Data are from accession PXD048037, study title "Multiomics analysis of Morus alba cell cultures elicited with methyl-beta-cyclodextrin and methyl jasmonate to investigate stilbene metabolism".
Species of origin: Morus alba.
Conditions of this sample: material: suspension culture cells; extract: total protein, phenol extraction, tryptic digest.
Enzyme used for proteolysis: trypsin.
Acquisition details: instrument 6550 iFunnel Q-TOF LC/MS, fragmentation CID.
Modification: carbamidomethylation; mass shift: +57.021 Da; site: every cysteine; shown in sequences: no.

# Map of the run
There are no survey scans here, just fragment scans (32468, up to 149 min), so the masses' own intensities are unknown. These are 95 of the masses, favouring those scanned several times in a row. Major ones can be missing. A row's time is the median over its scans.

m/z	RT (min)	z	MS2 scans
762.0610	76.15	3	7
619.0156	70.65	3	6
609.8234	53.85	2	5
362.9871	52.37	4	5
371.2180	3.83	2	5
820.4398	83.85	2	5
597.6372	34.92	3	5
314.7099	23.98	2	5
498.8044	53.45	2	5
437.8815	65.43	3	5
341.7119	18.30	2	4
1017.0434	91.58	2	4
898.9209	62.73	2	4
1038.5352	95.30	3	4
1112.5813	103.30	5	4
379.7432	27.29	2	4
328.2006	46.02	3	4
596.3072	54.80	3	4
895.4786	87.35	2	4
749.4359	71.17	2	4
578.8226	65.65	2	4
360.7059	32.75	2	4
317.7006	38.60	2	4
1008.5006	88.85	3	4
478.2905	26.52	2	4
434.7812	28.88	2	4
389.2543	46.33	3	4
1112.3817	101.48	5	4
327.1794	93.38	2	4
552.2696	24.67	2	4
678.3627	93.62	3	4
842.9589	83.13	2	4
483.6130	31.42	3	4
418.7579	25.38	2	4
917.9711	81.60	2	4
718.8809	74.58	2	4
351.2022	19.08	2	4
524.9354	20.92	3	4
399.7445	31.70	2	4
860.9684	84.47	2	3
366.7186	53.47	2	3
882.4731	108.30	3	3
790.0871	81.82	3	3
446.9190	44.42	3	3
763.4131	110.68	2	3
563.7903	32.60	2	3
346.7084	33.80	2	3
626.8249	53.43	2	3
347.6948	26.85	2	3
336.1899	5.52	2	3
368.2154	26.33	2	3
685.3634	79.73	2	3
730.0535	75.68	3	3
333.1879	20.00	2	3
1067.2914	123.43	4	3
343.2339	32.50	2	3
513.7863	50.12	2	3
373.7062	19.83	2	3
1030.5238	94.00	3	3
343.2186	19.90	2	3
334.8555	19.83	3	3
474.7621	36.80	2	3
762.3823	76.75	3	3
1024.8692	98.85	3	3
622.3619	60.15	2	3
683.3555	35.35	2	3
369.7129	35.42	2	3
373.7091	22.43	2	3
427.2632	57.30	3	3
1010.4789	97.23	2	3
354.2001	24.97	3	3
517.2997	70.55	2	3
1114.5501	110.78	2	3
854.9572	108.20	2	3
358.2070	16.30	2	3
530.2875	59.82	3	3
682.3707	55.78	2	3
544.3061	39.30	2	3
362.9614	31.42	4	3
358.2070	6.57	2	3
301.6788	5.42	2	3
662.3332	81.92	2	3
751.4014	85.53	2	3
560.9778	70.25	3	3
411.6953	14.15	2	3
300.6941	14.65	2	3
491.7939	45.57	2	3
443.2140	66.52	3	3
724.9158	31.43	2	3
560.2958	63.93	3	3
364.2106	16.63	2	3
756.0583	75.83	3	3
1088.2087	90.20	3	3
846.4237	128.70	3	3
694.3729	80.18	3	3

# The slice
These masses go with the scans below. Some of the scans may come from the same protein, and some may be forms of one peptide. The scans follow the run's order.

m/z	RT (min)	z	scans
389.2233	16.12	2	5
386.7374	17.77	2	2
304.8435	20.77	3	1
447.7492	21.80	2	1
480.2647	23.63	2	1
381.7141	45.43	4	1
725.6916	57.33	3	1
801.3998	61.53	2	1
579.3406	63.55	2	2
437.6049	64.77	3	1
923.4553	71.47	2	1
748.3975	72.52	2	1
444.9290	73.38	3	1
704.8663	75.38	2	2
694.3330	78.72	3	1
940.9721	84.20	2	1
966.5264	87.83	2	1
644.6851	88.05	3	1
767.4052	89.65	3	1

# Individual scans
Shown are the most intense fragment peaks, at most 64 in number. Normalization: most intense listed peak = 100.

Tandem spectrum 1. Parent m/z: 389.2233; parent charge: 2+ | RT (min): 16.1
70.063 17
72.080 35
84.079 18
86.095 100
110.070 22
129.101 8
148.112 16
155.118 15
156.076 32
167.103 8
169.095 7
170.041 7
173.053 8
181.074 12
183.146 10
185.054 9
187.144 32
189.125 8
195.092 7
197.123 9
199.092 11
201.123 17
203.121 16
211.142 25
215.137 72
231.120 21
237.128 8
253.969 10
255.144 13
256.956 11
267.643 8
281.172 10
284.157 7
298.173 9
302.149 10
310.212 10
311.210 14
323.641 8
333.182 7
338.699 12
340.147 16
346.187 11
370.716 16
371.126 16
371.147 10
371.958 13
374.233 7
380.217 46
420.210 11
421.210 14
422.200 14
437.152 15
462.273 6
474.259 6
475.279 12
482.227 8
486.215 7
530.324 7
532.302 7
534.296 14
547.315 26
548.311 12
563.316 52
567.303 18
Potential peptides: unidentified

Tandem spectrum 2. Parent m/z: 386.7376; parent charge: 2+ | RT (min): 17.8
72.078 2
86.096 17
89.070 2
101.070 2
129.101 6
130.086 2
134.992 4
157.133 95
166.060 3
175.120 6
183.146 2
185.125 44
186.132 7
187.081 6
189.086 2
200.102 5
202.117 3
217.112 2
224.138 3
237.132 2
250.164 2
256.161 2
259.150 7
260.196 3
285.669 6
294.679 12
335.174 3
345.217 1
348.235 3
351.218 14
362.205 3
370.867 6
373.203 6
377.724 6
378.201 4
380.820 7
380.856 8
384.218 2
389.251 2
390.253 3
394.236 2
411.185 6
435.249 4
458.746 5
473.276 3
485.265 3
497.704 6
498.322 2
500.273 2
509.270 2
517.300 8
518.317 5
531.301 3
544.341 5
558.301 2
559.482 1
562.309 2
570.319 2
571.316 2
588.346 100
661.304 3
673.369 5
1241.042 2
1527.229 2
Potential peptides:
  AIAQTIR | 98%
Peak annotations: immonium L/I 86.096 | immonium Q 101.070 | a2 157.133 | y1 175.120 | b2 185.125 | internal AQ 200.102 | b3 256.161 | y5-H2O^2 285.669 | y5^2 294.679 | y6^2 351.218 | p-H2O^2 377.724 | b4 384.218 | y3 389.251 | b5 485.265 | y4-NH3 500.273 | y4 517.300 | y5-NH3 571.316 | y5 588.346

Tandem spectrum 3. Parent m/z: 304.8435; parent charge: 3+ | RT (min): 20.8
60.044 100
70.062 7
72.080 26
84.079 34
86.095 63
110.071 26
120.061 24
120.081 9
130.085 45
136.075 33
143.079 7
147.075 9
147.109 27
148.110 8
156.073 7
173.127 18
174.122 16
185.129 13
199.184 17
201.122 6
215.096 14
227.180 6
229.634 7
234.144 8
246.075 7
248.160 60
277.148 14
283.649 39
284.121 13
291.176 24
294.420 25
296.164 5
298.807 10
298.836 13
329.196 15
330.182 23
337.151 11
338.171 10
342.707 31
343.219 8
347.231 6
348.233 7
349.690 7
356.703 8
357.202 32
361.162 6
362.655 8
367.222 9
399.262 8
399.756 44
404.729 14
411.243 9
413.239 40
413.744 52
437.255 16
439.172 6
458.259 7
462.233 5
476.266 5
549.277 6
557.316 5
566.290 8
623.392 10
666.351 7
Potential peptides:
  SLHVEVTK | 95%
Peak annotations: a1 60.044 | immonium V 72.080 | immonium K-NH3 84.079 | immonium L/I 86.095 | immonium H 110.071 | y1-NH3 130.085 | a2 173.127 | b2 201.122 | y4-H2O^2 229.634 | y2 248.160 | b5^2 283.649 | p-H2O^3 298.836 | y3 347.231 | y6^2 356.703 | y7-NH3^2 404.729 | y7^2 413.239 | b4 437.255 | y4-H2O 458.259 | y4 476.266 | y5-H2O 557.316 | b5 566.290

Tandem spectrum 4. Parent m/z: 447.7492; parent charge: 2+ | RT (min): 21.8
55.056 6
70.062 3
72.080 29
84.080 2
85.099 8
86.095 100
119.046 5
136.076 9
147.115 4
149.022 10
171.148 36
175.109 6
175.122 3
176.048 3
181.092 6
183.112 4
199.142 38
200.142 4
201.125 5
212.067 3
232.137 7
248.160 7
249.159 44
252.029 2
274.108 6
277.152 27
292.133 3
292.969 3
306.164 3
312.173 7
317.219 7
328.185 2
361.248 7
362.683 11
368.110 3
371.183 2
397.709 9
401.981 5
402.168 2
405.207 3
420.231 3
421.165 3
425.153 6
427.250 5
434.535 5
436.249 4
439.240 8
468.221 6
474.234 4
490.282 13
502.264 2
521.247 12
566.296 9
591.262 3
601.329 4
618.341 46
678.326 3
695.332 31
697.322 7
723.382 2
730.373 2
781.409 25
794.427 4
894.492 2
Potential peptides:
  IYQELTK | 99%
Peak annotations: immonium K-NH3 84.080 | immonium L/I 86.095 | immonium Y 136.076 | y1 147.115 | y2 248.160 | a2 249.159 | b2 277.152 | y3 361.248 | b3 405.207 | p-NH3^2 439.240 | y4 490.282 | y5-NH3 601.329 | y5 618.341 | b6-H2O 730.373 | y6 781.409 | p 894.492

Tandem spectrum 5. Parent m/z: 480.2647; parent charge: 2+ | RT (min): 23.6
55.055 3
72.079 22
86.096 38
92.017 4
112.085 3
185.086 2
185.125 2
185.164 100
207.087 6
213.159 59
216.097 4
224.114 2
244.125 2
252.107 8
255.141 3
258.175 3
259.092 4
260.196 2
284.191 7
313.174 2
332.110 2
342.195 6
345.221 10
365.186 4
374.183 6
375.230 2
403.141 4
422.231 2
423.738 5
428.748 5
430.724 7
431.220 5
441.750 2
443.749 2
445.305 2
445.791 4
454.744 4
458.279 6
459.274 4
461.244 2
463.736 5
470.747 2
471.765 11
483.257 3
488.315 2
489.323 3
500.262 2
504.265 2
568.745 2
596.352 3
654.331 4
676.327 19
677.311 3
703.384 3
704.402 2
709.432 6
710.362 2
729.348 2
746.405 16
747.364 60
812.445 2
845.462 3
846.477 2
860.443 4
Potential peptides:
  VIASEDIGR | 95%
Peak annotations: immonium V 72.079 | immonium L/I 86.096 | immonium R-NH3 112.085 | a2 185.164 | b2 213.159 | b3 284.191 | internal SED 332.110 | y3 345.221 | y7-H2O^2 365.186 | y7^2 374.183 | internal ASED 403.141 | y8^2 430.724 | b5 500.262 | y6 676.327 | b7-H2O 710.362 | y7-H2O 729.348 | y7 747.364 | y8 860.443

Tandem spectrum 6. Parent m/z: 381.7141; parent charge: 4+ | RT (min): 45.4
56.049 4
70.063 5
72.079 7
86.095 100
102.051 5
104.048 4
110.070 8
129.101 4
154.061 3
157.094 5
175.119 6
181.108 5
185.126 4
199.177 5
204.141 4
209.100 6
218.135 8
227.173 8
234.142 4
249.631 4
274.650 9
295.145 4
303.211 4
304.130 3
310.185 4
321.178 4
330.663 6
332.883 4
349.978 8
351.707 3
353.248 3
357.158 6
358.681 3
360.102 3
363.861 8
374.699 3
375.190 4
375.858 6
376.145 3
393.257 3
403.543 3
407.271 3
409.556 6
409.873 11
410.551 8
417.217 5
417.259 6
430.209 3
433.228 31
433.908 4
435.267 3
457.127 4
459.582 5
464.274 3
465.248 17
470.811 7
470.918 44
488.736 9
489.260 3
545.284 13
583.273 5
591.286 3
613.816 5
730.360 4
Potential peptides:
  LLAHLVEAEMNKR | 99%
Peak annotations: immonium V 72.079 | immonium L/I 86.095 | immonium H 110.070 | y1 175.119 | internal AH-CO 181.108 | internal LA 185.126 | a2 199.177 | internal AH 209.100 | b4^2 218.135 | b2 227.173 | y4^2 274.650 | y2 303.211 | y5-NH3^2 330.663 | y9^3 363.861 | y6^2 374.699 | a4 407.271 | y10^3 409.556 | y3 417.259 | y7-H2O^2 430.209 | y11^3 433.228 | b4 435.267 | y12^3 470.918 | y8^2 488.736 | y9^2 545.284 | y10^2 613.816 | y6-H2O 730.360

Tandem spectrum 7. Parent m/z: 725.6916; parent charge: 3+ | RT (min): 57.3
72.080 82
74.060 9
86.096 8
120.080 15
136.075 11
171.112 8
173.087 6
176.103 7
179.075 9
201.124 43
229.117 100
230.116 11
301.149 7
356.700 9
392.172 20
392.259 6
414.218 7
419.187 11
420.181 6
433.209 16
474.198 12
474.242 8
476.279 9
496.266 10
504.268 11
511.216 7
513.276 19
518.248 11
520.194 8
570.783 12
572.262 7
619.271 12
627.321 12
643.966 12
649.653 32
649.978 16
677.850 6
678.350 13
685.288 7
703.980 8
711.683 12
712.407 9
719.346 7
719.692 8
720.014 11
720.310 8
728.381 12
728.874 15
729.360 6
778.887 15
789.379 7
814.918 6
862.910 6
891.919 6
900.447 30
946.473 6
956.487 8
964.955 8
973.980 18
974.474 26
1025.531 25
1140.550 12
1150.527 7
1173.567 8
Potential peptides:
  VEFGDATTTLDPTDVHTISR | 99%
Peak annotations: immonium V 72.080 | immonium T 74.060 | immonium L/I 86.096 | immonium F 120.080 | a2 201.124 | b2 229.117 | y7^2 414.218 | b4 433.209 | y4 476.279 | y9-H2O^2 504.268 | y9^2 513.276 | y10^2 570.783 | b6 619.271 | y11^2 627.321 | y18^3 649.653 | y12^2 677.850 | y6 712.407 | p-H2O^3 719.692 | p-NH3^3 720.014 | b7 720.310 | y13^2 728.381 | y14^2 778.887 | y16-H2O^2 862.910 | b17-H2O^2 891.919 | y17^2 900.447 | y18-H2O^2 964.955 | y18^2 973.980 | y18^2+i 974.474 | y9 1025.531 | y10 1140.550 | b11 1150.527

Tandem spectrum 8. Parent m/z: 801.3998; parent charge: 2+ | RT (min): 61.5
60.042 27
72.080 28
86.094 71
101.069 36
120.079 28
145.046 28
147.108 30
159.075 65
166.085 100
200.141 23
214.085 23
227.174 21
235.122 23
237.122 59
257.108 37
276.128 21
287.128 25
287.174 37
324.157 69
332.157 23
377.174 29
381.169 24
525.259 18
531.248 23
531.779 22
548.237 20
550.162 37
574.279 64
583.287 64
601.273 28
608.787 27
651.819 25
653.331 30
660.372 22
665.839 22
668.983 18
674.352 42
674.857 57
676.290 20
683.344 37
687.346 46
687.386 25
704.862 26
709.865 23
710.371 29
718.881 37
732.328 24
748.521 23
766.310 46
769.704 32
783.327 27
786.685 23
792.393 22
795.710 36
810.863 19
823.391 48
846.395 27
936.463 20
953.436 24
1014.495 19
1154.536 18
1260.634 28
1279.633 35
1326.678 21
Potential peptides:
  VLNNHPQFQSISAF | 30%
  something else | 70%
Peak annotations: immonium V 72.080 | immonium L/I 86.094 | immonium Q 101.069 | immonium F 120.079 | y1 166.085 | y2 237.122 | y3 324.157 | b10-H2O^2 574.279 | b10^2 583.287 | b12-H2O^2 674.352 | b12-H2O^2+i 674.857 | b12^2 683.344 | b13-H2O^2 709.865 | b13-H2O^2+i 710.371 | p-H2O^2 792.393 | b11-H2O 1260.634

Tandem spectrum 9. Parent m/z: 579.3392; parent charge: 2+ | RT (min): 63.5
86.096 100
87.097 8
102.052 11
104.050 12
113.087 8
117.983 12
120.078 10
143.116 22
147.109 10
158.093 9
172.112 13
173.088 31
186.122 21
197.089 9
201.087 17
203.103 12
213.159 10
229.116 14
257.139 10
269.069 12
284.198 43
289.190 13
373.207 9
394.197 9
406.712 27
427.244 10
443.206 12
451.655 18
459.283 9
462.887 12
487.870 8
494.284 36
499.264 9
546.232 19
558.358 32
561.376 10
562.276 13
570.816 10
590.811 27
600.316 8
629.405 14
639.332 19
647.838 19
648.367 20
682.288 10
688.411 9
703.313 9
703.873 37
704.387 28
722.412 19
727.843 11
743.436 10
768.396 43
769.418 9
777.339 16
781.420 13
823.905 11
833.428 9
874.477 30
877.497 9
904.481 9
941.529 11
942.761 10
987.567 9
Potential peptides:
  GLLMNAVVAAAK | 99%
Peak annotations: immonium L/I 86.096 | immonium M 104.050 | a2 143.116 | b3 284.198 | y3 289.190 | y10^2 494.284 | y6 558.358 | p-NH3^2 570.816 | b6 600.316 | y7 629.405 | y8 743.436 | b8-NH3 781.420 | y9 874.477 | y10 987.567

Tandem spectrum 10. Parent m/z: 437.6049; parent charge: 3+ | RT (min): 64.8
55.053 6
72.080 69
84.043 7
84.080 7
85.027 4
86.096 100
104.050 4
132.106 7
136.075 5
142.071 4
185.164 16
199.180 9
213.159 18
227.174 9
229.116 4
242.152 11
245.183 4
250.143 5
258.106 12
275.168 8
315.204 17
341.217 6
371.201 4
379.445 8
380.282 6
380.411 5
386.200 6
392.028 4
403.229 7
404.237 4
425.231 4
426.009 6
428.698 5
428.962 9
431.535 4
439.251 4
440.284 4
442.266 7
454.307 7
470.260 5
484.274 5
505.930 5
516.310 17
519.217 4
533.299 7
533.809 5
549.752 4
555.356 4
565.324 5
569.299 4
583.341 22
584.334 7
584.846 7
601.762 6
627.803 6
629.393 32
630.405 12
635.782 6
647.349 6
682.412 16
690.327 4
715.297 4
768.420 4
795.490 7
Potential peptides:
  LVEGALVLIQQK | 99%
Peak annotations: immonium V 72.080 | immonium E-H2O 84.043 | immonium K-NH3 84.080 | immonium L/I 86.096 | a2 185.164 | internal LI-CO 199.180 | b2 213.159 | internal LI 227.174 | internal VE 229.116 | y4-NH3^2 250.143 | internal EGA 258.106 | y2 275.168 | y5^2 315.204 | internal GALV 341.217 | y3-NH3 386.200 | y3 403.229 | a5 442.266 | b5 470.260 | y4 516.310 | b6-H2O 565.324 | b6 583.341 | y5 629.393 | b7 682.412 | b8 795.490

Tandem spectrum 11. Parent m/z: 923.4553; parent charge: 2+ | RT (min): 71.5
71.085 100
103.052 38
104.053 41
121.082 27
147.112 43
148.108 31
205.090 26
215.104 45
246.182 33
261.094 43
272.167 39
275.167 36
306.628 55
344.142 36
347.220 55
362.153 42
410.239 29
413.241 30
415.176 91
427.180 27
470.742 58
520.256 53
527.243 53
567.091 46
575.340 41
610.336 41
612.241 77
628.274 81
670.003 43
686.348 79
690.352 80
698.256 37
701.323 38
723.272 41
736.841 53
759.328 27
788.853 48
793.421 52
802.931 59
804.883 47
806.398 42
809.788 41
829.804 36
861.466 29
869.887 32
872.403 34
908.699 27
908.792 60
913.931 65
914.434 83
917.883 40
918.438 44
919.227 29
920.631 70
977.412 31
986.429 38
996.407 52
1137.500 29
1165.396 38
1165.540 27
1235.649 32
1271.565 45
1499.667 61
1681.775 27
Potential peptides:
  MEVDHFLNAVDEVTVK | 99%
Peak annotations: immonium M 104.053 | y1 147.112 | y2 246.182 | b2 261.094 | y5 575.340 | b5 612.241 | b6 759.328 | y14^2 793.421 | b7 872.403 | p-H2O^2 914.434 | b8 986.429 | b11 1271.565 | b13 1499.667 | b15-H2O 1681.775

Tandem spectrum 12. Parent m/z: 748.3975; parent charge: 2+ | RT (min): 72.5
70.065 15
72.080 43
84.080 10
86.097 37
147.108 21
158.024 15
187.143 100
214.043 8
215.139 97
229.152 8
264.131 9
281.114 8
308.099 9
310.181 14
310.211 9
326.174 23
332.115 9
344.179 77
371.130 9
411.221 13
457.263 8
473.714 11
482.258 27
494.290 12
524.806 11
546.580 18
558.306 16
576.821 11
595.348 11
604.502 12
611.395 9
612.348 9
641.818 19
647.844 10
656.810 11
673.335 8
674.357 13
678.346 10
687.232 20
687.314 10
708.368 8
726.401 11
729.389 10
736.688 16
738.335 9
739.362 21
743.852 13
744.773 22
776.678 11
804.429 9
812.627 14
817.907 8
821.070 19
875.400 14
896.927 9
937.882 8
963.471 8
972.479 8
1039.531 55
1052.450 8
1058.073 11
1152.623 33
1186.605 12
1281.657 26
Potential peptides:
  TLEITDDILATYK | 99%
Peak annotations: immonium K-NH3 84.080 | immonium L/I 86.097 | a2 187.143 | b2 215.139 | y2 310.181 | b3-H2O 326.174 | b3 344.179 | y3 411.221 | b4 457.263 | y4 482.258 | b5 558.306 | y10^2 576.821 | y5 595.348 | b6 673.335 | y9 1039.531 | y10 1152.623 | b11 1186.605 | y11 1281.657

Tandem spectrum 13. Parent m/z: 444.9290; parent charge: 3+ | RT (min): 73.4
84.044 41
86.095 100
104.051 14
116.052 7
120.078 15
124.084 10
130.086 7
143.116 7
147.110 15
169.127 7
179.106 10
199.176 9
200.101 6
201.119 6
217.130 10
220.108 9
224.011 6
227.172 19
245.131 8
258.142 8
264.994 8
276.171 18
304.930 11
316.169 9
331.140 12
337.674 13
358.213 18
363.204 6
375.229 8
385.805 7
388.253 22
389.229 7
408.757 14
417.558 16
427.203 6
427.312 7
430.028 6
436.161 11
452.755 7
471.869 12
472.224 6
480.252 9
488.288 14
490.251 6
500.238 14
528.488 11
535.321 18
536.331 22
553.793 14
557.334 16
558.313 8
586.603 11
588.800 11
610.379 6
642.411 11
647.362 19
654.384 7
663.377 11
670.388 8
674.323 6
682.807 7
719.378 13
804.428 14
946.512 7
Potential peptides:
  LIMAQIQFLQK | 99%
Peak annotations: immonium Q-NH3 84.044 | immonium L/I 86.095 | immonium M 104.051 | immonium F 120.078 | y1-NH3 130.086 | y1 147.110 | a2 199.176 | b2 227.172 | y2-NH3 258.142 | internal IMA 316.169 | internal MAQ 331.140 | b3 358.213 | y3 388.253 | y7^2 452.755 | y8^2 488.288 | y4 535.321 | y9^2 553.793 | y5 663.377 | b6 670.388

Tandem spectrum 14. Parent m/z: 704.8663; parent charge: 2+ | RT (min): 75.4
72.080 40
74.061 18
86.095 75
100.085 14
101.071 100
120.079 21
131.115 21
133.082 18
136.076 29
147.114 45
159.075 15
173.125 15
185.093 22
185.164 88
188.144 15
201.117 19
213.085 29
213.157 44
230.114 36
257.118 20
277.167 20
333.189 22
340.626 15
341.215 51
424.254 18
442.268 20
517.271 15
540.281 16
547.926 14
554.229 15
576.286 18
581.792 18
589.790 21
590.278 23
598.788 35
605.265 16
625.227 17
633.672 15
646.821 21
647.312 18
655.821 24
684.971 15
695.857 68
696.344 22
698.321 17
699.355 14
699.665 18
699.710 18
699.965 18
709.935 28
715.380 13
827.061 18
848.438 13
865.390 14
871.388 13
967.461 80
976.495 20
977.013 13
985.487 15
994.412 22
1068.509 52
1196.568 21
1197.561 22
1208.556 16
Potential peptides:
  VLQTPFFNEWK | 99%
Peak annotations: immonium V 72.080 | immonium L/I 86.095 | immonium Q 101.071 | immonium F 120.079 | y1 147.114 | a2 185.164 | b2 213.157 | internal QT 230.114 | y2 333.189 | b3 341.215 | b4-H2O 424.254 | b4 442.268 | y4 576.286 | y9-H2O^2 589.790 | y9-NH3^2 590.278 | y9^2 598.788 | y10-NH3^2 646.821 | p-H2O^2 695.857 | p-NH3^2 696.344 | y7 967.461 | y8 1068.509 | y9 1196.568

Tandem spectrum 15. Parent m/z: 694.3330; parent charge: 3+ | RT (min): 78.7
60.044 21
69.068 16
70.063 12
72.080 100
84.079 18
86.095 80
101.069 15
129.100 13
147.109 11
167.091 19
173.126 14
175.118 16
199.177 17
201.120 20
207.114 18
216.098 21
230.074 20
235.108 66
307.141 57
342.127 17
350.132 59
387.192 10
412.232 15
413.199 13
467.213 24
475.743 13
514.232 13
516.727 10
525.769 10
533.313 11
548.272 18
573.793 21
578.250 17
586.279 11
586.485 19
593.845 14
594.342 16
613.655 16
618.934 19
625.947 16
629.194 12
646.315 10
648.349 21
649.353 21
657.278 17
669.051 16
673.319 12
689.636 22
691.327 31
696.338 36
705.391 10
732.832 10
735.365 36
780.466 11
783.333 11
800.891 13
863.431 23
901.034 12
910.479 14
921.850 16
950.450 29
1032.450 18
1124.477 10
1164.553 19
Potential peptides:
  SFDLDLPEDVSQSDLICK | 99%
Peak annotations: a1 60.044 | immonium P 70.063 | immonium V 72.080 | immonium L/I 86.095 | immonium Q 101.069 | y1-H2O 129.100 | a2 207.114 | internal SQ 216.098 | b2 235.108 | y2 307.141 | internal PED 342.127 | b3 350.132 | y8-NH3^2 467.213 | y8^2 475.743 | y4 533.313 | b5 578.250 | y5 648.349 | b6-H2O 673.319 | b6 691.327 | y6 735.365 | y14-H2O^2 800.891 | y7 863.431 | y8 950.450 | b9 1032.450 | y10 1164.553

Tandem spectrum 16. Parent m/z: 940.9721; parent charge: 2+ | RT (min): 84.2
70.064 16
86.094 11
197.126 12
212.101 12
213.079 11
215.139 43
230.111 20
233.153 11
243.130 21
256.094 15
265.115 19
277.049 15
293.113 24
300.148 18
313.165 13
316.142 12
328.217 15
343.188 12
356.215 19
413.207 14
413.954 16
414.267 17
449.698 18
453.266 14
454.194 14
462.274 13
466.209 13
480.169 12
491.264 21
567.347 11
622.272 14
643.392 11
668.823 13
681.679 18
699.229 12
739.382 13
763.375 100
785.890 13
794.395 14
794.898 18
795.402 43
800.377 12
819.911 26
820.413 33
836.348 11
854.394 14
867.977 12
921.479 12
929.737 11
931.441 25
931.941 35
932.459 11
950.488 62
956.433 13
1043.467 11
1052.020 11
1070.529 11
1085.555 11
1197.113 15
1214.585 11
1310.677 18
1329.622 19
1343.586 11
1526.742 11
Potential peptides:
  LEIPVDTYPNFNFVGR | 90%
Peak annotations: immonium P 70.064 | immonium L/I 86.094 | a2 215.139 | b2 243.130 | a3 328.217 | b3 356.215 | b4 453.266 | y6 739.382 | y13^2 763.375 | y14^2 819.911 | y14^2+i 820.413 | p-NH3^2 932.459 | y10 1214.585 | y11 1329.622

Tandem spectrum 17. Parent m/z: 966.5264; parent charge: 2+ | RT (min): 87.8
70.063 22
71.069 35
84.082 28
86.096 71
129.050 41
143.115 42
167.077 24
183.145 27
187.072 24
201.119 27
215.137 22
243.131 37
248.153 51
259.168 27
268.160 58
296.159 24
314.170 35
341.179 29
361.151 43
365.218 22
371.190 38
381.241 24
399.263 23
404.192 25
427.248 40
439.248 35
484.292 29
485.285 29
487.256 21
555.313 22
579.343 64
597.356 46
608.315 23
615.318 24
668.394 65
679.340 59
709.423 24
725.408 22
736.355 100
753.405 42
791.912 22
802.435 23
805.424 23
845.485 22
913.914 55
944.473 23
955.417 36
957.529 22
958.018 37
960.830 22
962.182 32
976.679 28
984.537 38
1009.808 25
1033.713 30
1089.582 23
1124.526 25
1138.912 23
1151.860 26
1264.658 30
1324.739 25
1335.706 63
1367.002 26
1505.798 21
Potential peptides:
  ELALGLASQTVLGAASMATK | 90%
Peak annotations: immonium K-NH3 84.082 | immonium L/I 86.096 | a2 215.137 | b2 243.131 | b3-H2O 296.159 | b3 314.170 | internal AASM 361.151 | b4 427.248 | b6-H2O 579.343 | b6 597.356 | y6 608.315 | b7 668.394 | y7 679.340 | y8 736.355 | y16^2 753.405 | p-H2O^2 957.529 | p-NH3^2 958.018 | b10 984.537 | y13 1264.658 | b14 1324.739 | y14 1335.706 | y16 1505.798

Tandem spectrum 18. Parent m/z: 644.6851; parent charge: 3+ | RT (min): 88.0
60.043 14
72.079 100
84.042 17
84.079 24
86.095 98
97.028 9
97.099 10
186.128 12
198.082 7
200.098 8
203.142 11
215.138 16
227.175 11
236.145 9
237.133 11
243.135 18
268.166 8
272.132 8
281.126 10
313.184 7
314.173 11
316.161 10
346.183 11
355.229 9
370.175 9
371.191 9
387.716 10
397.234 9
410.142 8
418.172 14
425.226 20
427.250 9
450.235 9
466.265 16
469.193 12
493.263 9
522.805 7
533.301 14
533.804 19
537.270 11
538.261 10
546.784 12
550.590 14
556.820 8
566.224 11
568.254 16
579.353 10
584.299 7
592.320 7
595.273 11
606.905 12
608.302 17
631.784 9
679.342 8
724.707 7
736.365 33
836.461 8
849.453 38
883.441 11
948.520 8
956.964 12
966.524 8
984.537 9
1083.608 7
The same neutral mass as scan 17, at another charge and at about the same time. Shared peaks include that scan's b2, b3, b4, b10, y6, y7 and y8.
Potential peptides:
  ELALGLASQTVLGAASMATK | 99%
Peak annotations: immonium V 72.079 | immonium L/I 86.095 | a2 215.138 | b2 243.135 | internal LGAA 313.184 | b3 314.173 | y9^2 425.226 | b4 427.250 | y4 450.235 | b5-H2O 466.265 | y5 537.270 | b6-H2O 579.353 | y6 608.302 | y7 679.342 | y8 736.365 | y18-H2O^2 836.461 | y9 849.453 | y10 948.520 | b10-H2O 966.524 | b10 984.537 | b11 1083.608

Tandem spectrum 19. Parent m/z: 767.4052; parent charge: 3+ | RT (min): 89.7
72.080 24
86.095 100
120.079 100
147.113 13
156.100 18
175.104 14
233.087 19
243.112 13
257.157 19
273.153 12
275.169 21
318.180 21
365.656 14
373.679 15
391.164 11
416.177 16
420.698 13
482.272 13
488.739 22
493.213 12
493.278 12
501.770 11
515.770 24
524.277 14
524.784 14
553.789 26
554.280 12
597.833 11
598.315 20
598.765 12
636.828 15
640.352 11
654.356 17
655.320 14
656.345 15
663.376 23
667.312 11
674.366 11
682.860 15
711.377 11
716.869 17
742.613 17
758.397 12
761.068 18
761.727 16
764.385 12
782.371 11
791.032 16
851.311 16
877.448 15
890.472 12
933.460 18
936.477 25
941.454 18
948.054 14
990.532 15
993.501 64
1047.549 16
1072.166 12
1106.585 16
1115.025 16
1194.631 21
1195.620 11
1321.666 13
Potential peptides:
  LHNPNSTLLGFLGGSEGLFAQK | 99%
Peak annotations: immonium L/I 86.095 | immonium F 120.079 | y1 147.113 | y2 275.169 | internal LGF 318.180 | b7-H2O^2 373.679 | y10-NH3^2 488.739 | y4 493.278 | b10-NH3^2 515.770 | b10^2 524.277 | b10^2+i 524.784 | y11^2 553.789 | b12^2 654.356 | y6 663.376 | b13-NH3^2 674.366 | b13^2 682.860 | b14^2 711.377 | p-NH3^3 761.727 | b8 877.448 | y9 936.477 | b9 990.532 | y10 993.501 | b10 1047.549 | y11 1106.585 | b11 1194.631

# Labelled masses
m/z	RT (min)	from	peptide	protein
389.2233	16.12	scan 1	unlabelled	-
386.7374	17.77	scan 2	AIAQTIR	Bifunctional protein FolD (W9R8B6)
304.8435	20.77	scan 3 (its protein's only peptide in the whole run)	SLHVEVTK	Glabrous enhancer-binding protein-like DBD domain-containing protein (W9RZS0) (rests on one peptide)
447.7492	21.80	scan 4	IYQELTK	Uncharacterized protein (W9S4C0)
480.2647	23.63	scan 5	VIASEDIGR	a-MPP
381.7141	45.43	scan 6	LLAHLVEAEMNKR	PFP-ALPHA
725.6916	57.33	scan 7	VEFGDATTTLDPTDVHTISR	PFP-ALPHA
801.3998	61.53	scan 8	VLNNHPQFQSISAF (only a guess)	a-MPP, if the peptide is right
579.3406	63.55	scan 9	GLLMNAVVAAAK	P5CRI
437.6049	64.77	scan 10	LVEGALVLIQQK	Putative nitronate monooxygenase (W9SAP4)
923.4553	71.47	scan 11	MEVDHFLNAVDEVTVK	a-MPP
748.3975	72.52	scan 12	TLEITDDILATYK	PFP-ALPHA
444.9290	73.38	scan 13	LIMAQIQFLQK	Uncharacterized protein (W9S4C0)
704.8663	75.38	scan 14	VLQTPFFNEWK	Putative nitronate monooxygenase (W9SAP4)
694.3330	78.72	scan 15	SFDLDLPEDVSQSDLICK	Bifunctional protein FolD (W9R8B6)
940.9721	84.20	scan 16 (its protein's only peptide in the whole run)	LEIPVDTYPNFNFVGR	KH domain-containing protein (W9R7P4) (rests on one peptide)
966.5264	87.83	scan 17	ELALGLASQTVLGAASMATK	P5CRI
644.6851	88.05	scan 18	ELALGLASQTVLGAASMATK	P5CRI
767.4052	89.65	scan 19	LHNPNSTLLGFLGGSEGLFAQK	PFP-ALPHA

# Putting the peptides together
- Scans 2 and 15: 2 peptides of Bifunctional protein FolD (L484_009083, W9R8B6, Morus notabilis). These scans cover residues 18-24 and 73-90 of its 264 residues.
- Scans 4 and 13: 2 peptides of Uncharacterized protein (L484_002458, W9S4C0, Morus notabilis). These scans cover residues 160-170 and 178-184 of its 245 residues.
- Scans 5 and 11: 2 peptides of Complex III subunit II (a-MPP, Q948V5, Morus alba). These scans cover residues 436-444 and 453-468 of its 506 residues. Scan 8 may belong here too.
- Scans 6, 7, 12 and 19: 4 peptides of Pyrophosphate--fructose 6-phosphate 1-phosphotransferase subunit alpha (PFP-ALPHA, W9QWQ4, Morus notabilis). These scans cover residues 36-55, 114-148 and 412-424 of its 631 residues.
- Scans 9, 17 and 18: 2 peptides of Pyrroline-5-carboxylate reductase (P5CRI, A0A7S8MU93, Morus alba). These scans cover residues 205-224 and 257-268 of its 274 residues.
- Scans 10 and 14: 2 peptides of Putative nitronate monooxygenase (L484_010808, W9SAP4, Morus notabilis). These scans cover residues 238-248 and 317-328 of its 332 residues.